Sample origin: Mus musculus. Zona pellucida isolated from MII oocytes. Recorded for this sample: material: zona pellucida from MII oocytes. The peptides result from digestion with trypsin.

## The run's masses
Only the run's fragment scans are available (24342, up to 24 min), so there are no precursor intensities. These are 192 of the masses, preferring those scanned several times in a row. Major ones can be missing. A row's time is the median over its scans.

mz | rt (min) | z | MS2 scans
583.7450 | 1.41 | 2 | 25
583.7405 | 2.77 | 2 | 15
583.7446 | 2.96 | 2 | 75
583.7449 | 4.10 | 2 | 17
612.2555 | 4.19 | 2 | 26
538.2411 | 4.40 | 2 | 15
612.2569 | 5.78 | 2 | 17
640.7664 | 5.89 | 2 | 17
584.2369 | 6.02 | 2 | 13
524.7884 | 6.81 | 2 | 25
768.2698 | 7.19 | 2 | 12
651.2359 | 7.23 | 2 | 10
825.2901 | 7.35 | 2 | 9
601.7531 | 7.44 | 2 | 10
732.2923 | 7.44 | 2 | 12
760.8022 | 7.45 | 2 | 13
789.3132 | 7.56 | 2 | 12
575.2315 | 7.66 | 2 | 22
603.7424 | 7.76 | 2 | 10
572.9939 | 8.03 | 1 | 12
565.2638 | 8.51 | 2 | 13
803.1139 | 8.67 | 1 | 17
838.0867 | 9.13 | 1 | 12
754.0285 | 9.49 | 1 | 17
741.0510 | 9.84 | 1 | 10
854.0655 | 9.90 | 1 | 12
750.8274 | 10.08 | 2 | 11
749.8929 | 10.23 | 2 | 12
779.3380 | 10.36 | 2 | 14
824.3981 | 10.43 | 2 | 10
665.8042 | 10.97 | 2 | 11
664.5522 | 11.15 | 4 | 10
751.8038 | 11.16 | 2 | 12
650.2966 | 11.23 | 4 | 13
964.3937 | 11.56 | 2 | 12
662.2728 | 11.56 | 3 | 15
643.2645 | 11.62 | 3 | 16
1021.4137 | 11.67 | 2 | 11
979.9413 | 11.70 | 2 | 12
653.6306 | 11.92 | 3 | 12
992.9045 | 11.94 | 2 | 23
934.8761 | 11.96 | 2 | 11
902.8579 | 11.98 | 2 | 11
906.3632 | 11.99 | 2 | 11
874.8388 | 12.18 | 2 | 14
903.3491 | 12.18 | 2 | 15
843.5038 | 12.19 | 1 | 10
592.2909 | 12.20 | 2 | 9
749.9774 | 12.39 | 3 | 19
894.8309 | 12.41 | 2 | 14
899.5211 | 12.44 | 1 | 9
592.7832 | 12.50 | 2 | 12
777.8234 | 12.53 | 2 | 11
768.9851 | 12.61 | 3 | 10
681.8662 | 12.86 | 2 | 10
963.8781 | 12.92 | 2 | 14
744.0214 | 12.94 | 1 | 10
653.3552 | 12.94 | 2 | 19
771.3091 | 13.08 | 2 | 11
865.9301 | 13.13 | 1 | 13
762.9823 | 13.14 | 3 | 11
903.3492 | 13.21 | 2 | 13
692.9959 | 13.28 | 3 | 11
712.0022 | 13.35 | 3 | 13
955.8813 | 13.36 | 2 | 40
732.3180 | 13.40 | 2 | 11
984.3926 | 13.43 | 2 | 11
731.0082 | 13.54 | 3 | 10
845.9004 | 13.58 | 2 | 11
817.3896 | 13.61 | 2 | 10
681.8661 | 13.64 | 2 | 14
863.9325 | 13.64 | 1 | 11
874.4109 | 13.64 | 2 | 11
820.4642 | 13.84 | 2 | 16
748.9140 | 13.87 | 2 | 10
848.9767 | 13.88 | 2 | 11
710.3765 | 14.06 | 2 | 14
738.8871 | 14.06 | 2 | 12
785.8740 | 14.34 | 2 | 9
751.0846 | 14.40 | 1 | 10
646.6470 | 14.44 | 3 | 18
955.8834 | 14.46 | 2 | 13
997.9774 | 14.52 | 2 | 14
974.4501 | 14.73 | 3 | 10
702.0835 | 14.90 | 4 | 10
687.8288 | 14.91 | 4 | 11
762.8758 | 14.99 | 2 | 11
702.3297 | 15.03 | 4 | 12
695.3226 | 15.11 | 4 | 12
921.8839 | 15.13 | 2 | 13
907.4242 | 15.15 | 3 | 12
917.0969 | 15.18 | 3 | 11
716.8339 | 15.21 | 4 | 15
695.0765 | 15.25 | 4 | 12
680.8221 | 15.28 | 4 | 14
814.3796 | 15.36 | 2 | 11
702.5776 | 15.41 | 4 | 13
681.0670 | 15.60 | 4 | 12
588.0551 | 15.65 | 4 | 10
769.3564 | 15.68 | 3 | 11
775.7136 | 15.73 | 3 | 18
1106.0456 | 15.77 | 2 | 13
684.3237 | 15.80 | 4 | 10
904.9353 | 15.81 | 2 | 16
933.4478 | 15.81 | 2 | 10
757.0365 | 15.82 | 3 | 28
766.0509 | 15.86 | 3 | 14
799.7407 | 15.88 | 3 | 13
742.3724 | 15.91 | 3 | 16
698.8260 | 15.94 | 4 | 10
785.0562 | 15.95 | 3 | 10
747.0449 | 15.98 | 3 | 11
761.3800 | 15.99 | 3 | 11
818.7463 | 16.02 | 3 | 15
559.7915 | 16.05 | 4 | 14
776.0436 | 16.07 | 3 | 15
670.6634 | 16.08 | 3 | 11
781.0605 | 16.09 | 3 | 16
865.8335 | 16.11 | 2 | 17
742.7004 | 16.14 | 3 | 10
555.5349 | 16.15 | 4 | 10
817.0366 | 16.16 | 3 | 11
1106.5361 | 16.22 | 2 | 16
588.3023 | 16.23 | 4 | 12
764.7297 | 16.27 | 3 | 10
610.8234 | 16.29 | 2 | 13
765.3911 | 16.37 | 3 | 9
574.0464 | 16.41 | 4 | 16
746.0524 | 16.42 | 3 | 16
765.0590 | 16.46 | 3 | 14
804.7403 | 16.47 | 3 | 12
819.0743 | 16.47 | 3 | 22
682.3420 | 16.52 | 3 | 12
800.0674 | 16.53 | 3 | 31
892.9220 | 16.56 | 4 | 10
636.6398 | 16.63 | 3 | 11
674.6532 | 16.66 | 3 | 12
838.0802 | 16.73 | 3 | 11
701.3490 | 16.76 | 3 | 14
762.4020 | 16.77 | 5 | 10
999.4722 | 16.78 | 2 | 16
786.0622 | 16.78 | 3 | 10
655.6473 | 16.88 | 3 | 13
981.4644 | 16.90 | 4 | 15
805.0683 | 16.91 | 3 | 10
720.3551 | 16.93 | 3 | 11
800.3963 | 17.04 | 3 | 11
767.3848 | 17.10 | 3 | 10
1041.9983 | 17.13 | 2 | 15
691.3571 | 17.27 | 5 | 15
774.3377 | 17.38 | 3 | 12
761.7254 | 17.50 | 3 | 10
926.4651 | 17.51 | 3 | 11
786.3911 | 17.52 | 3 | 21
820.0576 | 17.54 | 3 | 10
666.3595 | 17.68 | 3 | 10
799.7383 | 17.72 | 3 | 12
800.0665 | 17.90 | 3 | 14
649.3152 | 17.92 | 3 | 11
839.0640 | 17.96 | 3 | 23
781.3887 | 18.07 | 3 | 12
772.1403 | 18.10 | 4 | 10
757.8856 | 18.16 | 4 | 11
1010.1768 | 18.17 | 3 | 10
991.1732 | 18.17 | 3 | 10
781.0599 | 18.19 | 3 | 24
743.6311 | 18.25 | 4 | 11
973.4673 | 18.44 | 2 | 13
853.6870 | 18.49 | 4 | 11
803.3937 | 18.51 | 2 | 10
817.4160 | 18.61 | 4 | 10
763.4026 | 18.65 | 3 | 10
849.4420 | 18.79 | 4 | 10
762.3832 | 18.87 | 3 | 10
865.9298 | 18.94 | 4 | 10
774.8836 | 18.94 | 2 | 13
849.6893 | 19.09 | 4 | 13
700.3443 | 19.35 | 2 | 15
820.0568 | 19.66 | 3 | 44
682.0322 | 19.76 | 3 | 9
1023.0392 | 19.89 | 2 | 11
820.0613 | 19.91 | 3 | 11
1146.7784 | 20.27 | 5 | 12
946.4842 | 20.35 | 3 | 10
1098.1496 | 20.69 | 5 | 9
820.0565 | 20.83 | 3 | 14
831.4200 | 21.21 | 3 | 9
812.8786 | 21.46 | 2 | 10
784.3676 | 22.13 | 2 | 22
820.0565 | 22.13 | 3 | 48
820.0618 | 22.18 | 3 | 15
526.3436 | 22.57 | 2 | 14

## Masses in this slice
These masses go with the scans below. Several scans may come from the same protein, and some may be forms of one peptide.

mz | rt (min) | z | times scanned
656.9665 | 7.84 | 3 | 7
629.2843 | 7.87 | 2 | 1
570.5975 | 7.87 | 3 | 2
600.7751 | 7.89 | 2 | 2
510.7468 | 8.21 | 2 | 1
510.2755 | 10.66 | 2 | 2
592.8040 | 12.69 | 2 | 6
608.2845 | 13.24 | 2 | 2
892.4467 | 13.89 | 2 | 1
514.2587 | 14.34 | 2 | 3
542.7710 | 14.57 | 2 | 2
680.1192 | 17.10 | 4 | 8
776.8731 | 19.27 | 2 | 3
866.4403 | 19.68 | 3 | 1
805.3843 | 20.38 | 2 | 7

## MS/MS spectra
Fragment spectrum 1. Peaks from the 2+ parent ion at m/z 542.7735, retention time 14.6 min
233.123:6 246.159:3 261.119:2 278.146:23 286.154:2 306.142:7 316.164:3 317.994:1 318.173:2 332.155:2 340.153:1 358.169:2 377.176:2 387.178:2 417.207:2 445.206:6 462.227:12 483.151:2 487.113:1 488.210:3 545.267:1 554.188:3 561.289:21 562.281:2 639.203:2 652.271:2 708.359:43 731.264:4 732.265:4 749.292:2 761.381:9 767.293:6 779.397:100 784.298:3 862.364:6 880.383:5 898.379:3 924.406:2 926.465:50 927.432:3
Peak identities:
278.146,a2
306.142,b2
358.169,y3-NH3
377.176,b3
445.206,y4-NH3
462.227,y4
561.289,y5
708.359,y6
761.381,y7-H2O
779.397,y7
926.465,y8
Best match: (+57.02)-TFAFVSEAR
Posterior probability: 0.80
Protein: Zona pellucida sperm-binding protein 2 (Zp2, P20239), if the peptide is right

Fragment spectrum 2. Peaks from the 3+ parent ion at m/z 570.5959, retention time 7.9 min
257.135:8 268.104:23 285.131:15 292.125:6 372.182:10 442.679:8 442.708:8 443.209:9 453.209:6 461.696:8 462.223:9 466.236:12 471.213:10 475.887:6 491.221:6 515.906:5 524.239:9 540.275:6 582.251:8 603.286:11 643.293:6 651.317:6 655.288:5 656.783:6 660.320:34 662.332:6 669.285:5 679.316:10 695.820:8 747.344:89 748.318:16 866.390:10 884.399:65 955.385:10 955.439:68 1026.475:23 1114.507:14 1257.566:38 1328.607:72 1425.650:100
Peak identities:
257.135,a2
285.131,b2
292.125,internal-YQ
442.708,y7++
443.209,y7++ isotope
466.236,y3
471.213,internal-PAGSSA
475.887,y14+++
603.286,y4
643.293,y5-NH3
660.320,y5
747.344,y6
866.390,y7-H2O
884.399,y7
955.439,y8
1026.475,y9
1257.566,y12
1328.607,y13
1425.650,y14
Best match: FHPAGSSAAHSGHYQR
Posterior probability: 0.99
Protein: Zona pellucida sperm-binding protein 2 (Zp2, P20239)

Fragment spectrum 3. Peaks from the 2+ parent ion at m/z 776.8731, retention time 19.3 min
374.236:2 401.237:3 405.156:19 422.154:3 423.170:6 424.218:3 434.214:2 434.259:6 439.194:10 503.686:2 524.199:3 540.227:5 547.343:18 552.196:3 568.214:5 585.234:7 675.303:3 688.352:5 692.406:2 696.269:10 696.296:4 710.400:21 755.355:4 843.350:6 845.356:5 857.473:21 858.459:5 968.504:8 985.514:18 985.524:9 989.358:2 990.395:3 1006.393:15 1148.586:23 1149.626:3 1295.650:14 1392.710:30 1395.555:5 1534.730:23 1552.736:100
Peak identities:
401.237,internal-LSSL
405.156,b3
424.218,internal-FYL
434.259,y4
439.194,internal-FYQ
547.343,y5
568.214,b4
688.352,y11-NH3++
692.406,y6-H2O
696.269,b5
710.400,y6
843.350,b6
857.473,y7
968.504,y8-NH3
985.524,y8
989.358,b7-NH3
1006.393,b7
1148.586,y9
1295.650,y10
1392.710,y11
1552.736,precursor
Best match: C(+57.02)PFYQFYLSSLK
Posterior probability: 0.99
Protein: Zona pellucida sperm-binding protein 2 (Zp2, P20239)

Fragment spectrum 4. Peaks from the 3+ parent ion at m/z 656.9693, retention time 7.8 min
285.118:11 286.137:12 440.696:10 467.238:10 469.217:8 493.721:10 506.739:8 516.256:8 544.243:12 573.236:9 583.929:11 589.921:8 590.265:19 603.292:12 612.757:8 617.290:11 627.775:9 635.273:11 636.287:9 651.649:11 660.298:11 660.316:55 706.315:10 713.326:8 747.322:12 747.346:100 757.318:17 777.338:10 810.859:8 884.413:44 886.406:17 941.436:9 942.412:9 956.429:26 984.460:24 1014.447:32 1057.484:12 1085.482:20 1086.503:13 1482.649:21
Peak identities:
469.217,y8-H2O++
544.243,b4
603.292,y4
660.316,y5
713.326,y14++
747.346,y6
884.413,y7
1014.447,b10
1085.482,b11
Best match: TTFH(+57.02)PAGSSAAHSGHYQR
Posterior probability: 0.20
Other possibilities: (+57.02)-TTFHPAGSSAAHSGHYQR (0.15)
Localization is not certain.
Protein: Zona pellucida sperm-binding protein 2 (Zp2, P20239), if the peptide is right

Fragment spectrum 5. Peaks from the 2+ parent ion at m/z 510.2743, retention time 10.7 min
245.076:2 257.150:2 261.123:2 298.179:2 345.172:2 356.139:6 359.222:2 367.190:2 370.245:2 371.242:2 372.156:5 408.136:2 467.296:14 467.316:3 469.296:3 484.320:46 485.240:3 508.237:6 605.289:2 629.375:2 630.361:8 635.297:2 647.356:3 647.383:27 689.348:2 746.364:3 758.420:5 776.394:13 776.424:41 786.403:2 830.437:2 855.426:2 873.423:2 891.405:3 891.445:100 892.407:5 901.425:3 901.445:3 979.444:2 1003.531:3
Peak identities:
245.076,internal-DE
261.123,internal-YP
345.172,a3
356.139,b3-NH3
370.245,y3-NH3
408.136,internal-DEY
467.296,y4-NH3
484.320,y4
630.361,y5-NH3
647.383,y5
746.364,b6
758.420,y6-H2O
776.424,y6
891.445,y7
Best match: KDEYPLVR
Posterior probability: 0.99
Protein: Zona pellucida sperm-binding protein 2 (Zp2, P20239)

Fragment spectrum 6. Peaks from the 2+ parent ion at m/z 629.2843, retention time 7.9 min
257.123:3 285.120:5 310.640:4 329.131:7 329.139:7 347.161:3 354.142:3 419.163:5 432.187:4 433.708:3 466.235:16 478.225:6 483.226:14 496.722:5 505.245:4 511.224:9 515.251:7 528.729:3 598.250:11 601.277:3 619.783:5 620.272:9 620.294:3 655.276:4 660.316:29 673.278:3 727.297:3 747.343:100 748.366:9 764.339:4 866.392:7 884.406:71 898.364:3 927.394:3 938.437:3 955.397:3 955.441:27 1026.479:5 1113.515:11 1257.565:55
Compared with scan 2, this peptide measures about 452.21 Da lighter. Recurring here: that scan's y3, y5, y6, y7, y8 and y9.
Peak identities:
285.120,b4-H2O
466.235,y3
478.225,y8++
483.226,a6
511.224,b6
598.250,b7
620.272,precursor-H2O++
655.276,b8
660.316,y5
747.343,y6
866.392,y7-H2O
884.406,y7
927.394,a10
955.397,b10
955.441,y8
1026.479,y9
1113.515,y10
1257.565,precursor
Best match: GSSAAHSGHYQR
Posterior probability: 0.99
Protein: Zona pellucida sperm-binding protein 2 (Zp2, P20239)

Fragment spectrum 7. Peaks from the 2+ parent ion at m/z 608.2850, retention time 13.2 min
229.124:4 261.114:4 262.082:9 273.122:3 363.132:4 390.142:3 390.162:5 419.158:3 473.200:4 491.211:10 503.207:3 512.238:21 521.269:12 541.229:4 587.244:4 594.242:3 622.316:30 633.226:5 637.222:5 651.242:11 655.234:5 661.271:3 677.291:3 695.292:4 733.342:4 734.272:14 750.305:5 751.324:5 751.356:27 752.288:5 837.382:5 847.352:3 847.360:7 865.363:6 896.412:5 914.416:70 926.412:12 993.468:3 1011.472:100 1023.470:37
Peak identities:
262.082,internal-TC(+57.02)
363.132,internal-TC(+57.02)T
390.162,internal-PYE
491.211,internal-PYET
521.269,y4
622.316,y5
677.291,b5-H2O
695.292,b5
733.342,y6-H2O
751.356,y6
752.288,internal-PYETC(+57.02)T
896.412,y7-H2O
914.416,y7
993.468,y8-H2O
1011.472,y8
Best match: (+57.02)-FPYETC(+57.02)TIK
Posterior probability: 0.85
Protein: Zona pellucida sperm-binding protein 2 (Zp2, P20239)

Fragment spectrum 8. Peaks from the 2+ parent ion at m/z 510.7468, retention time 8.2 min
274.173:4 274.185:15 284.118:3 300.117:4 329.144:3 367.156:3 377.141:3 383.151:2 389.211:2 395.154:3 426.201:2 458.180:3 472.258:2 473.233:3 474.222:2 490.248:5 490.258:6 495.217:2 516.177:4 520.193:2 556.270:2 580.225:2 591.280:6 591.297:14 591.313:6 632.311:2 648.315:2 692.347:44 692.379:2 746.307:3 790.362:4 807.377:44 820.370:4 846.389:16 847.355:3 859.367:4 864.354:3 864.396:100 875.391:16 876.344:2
Peak identities:
274.185,y2
329.144,b3
389.211,y3
473.233,y4-NH3
490.258,y4
591.313,y5
692.347,y6
790.362,y7-NH3
807.377,y7
846.389,b8
864.396,y8
Best match: (+57.02)-VGDTTTDVR
Posterior probability: 0.80
Protein: Zona pellucida sperm-binding protein 2 (Zp2, P20239), if the peptide is right

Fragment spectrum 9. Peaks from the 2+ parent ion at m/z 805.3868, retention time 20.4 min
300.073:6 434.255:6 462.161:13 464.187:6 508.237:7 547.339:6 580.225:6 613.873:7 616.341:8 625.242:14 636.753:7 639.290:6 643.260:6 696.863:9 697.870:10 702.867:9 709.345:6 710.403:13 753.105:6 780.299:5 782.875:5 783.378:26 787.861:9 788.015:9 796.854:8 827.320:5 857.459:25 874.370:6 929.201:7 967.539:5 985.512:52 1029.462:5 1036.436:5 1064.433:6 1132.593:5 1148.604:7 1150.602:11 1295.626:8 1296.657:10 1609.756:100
Peak identities:
434.255,y4
547.339,y5
625.242,b4
696.863,y11++
710.403,y6
967.539,y8-H2O
1148.604,y9
1609.756,precursor
Best match: (+57.02)-C(+57.02)PFYQFYLSSLK
Posterior probability: 0.40
Protein: Zona pellucida sperm-binding protein 2 (Zp2, P20239), if the peptide is right

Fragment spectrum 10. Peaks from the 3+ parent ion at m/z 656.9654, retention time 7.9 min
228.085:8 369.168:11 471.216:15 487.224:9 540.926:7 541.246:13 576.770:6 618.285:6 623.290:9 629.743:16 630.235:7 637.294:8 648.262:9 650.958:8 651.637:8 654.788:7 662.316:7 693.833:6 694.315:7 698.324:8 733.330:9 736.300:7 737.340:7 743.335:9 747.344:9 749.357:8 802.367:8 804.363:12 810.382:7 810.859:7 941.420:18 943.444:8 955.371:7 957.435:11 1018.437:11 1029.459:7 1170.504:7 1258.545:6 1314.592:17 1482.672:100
Peak identities:
471.216,y7++
487.224,b4
576.770,y10-H2O++
623.290,y17+++
637.294,b6-H2O
650.958,precursor-H2O+++
694.315,b7-H2O
733.330,y14-NH3++
743.335,b15-H2O++
747.344,y6
810.382,y15++
941.420,y7
957.435,b10
1314.592,y12
1482.672,y14
Best match: TTFHPAGSSAAH(+57.02)SGHYQR
Posterior probability: 0.25
Other possibilities: TTFHPAGSSAAHSGH(+57.02)YQR (0.15)
Localization is not certain.
Protein: Zona pellucida sperm-binding protein 2 (Zp2, P20239), if the peptide is right

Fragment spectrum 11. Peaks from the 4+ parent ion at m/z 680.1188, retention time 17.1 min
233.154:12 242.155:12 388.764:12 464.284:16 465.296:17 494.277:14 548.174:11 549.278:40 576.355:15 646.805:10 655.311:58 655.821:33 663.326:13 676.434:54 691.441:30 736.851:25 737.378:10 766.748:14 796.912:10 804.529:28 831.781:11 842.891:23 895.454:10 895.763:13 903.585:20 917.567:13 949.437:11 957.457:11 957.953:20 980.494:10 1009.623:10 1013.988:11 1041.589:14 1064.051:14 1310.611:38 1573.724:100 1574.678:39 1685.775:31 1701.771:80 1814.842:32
Peak identities:
464.284,internal-PGPLV
549.278,y8++
646.805,y10-NH3++
655.311,y10++
691.441,b7
736.851,y11++
804.529,b8
842.891,y13-NH3++
903.585,b9
957.457,y15++
957.953,y15++ isotope
1064.051,b19++
1573.724,y12
1701.771,y13
1814.842,y14
Best match: VKPGPLVLVLQTYPDQSYQRPYR
Posterior probability: 0.90
Protein: Zona pellucida sperm-binding protein 2 (Zp2, P20239)

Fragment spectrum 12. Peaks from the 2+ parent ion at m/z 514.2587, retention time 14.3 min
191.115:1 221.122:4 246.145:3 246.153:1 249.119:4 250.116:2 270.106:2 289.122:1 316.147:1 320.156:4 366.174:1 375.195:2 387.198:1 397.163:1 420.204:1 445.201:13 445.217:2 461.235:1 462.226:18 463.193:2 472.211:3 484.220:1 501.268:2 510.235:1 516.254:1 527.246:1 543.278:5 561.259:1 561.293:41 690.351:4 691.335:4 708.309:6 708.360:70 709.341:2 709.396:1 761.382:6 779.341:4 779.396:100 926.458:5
Peak identities:
221.122,a2
246.153,y2
249.119,b2
316.147,internal-VSE
320.156,b3
366.174,internal-FAF
375.195,y3
445.201,y4-NH3
462.226,y4
543.278,y5-H2O
561.293,y5
690.351,y6-H2O
691.335,y6-NH3
708.360,y6
761.382,y7-H2O
779.396,y7
926.458,y8
Best match: TFAFVSEAR
Posterior probability: 0.99
Protein: Zona pellucida sperm-binding protein 2 (Zp2, P20239)

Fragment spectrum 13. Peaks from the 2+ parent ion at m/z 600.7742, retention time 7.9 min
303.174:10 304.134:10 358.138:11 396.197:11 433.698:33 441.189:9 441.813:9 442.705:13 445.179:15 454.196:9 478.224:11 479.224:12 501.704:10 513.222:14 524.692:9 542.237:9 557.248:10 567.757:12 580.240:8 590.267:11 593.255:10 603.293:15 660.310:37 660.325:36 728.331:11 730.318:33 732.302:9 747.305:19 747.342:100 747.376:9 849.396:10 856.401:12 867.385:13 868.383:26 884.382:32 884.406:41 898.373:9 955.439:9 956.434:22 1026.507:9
Compared with scan 6, this peptide measures about 57.02 Da lighter. Shared peaks include that scan's y5, y6, y7, y8 and y8++. Moved by the same mass: that scan's b6 to 454.196 (b5 here), b10 to 898.373 (b9 here).
Peak identities:
303.174,y2
433.698,y7-H2O++
442.705,y7++
445.179,internal-SGHY
454.196,b5
478.224,y8++
557.248,y10++
580.240,b7-H2O
603.293,y4
660.325,y5
730.318,y6-NH3
747.342,y6
867.385,y7-NH3
884.406,y7
898.373,b9
955.439,y8
Best match: SSAAHSGHYQR
Posterior probability: 0.99
Protein: Zona pellucida sperm-binding protein 2 (Zp2, P20239)

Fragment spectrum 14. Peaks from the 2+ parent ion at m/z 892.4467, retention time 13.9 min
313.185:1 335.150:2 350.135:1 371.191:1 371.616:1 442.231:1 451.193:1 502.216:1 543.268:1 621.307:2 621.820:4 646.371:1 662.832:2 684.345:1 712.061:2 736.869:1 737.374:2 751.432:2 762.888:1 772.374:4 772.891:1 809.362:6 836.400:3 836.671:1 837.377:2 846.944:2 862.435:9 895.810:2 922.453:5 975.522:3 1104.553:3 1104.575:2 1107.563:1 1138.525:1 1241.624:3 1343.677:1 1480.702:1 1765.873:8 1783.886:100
Peak identities:
313.185,b3
335.150,y2
442.231,b4
543.268,b5
621.307,y10++
646.371,y5
662.832,y11-H2O++
762.888,y13-H2O++
809.362,b7
862.435,y7
922.453,b8
975.522,y8
1104.575,y9
1138.525,b10
1241.624,y10
1783.886,precursor
Best match: IQAETHEISEIVVC(+57.02)R
Posterior probability: 0.99
Protein: Zona pellucida sperm-binding protein 2 (Zp2, P20239)

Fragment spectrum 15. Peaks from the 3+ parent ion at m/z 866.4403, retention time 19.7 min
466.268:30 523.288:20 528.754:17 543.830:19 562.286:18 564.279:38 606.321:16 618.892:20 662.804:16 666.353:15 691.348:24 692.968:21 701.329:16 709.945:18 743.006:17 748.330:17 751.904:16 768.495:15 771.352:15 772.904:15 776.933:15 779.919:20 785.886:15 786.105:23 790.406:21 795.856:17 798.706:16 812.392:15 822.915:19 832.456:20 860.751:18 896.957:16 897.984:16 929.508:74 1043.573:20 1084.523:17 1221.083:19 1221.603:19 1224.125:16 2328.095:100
Peak identities:
562.286,b4
832.456,y7
860.751,precursor-NH3+++
896.957,y15++
929.508,y8
1043.573,y9
1221.083,y20++
1221.603,b10-H2O
2328.095,y19
Best match: (+57.02)-VIYENEIHALWENPPSNIVFR
Posterior probability: 0.35
Protein: Zona pellucida sperm-binding protein 2 (Zp2, P20239), if the peptide is right

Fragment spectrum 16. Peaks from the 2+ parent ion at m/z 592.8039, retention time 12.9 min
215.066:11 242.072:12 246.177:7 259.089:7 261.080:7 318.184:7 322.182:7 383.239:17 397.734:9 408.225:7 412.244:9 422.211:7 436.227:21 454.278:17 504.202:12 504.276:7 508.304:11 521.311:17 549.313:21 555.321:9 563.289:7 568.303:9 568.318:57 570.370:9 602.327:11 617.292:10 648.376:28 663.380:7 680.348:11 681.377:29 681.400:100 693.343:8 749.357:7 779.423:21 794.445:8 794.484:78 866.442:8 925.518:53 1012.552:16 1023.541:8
Peak identities:
242.072,b2-H2O
246.177,y2
383.239,y3
422.211,internal-NAHV
436.227,internal-LNAH
454.278,y4
504.202,b4
568.318,y5
617.292,b5
681.400,y6
794.484,y7
925.518,y8
1012.552,y9
Best match: (+57.02)-DSMLLNAHVK
Posterior probability: 0.80
Other possibilities: D(+57.02)SMLLNAHVK (0.10)
Localization is not certain.
Protein: Zona pellucida sperm-binding protein 2 (Zp2, P20239)

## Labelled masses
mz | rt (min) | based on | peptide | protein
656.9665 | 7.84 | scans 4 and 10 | TTFHPAGSSAAH(+57.02)SGHYQR (only a guess) | Zp2, if the peptide is right
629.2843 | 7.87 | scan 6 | GSSAAHSGHYQR | Zp2
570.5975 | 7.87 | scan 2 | FHPAGSSAAHSGHYQR | Zp2
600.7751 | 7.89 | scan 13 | SSAAHSGHYQR | Zp2
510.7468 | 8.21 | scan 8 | (+57.02)-VGDTTTDVR (uncertain) | Zp2, if the peptide is right
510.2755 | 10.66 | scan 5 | KDEYPLVR | Zp2
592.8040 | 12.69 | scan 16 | (+57.02)-DSMLLNAHVK (site uncertain) | Zp2
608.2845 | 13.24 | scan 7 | (+57.02)-FPYETC(+57.02)TIK | Zp2
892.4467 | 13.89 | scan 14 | IQAETHEISEIVVC(+57.02)R | Zp2
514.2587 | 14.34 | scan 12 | TFAFVSEAR | Zp2
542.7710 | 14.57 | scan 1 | (+57.02)-TFAFVSEAR (uncertain) | Zp2, if the peptide is right
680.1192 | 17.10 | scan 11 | VKPGPLVLVLQTYPDQSYQRPYR | Zp2
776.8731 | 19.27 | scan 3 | C(+57.02)PFYQFYLSSLK | Zp2
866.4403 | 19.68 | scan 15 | (+57.02)-VIYENEIHALWENPPSNIVFR (only a guess) | Zp2, if the peptide is right
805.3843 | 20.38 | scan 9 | (+57.02)-C(+57.02)PFYQFYLSSLK (only a guess) | Zp2, if the peptide is right

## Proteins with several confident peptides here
- Scans 2, 3, 5, 6, 7, 11, 12, 13, 14 and 16: 10 peptides of Zona pellucida sperm-binding protein 2 (Zp2, P20239). These scans cover residues 97-105, 137-151, 324-335, 463-472, 481-511, 570-585 and 590-598 of its 713 residues. Scans 1, 4, 8, 9, 10 and 15 may belong here too.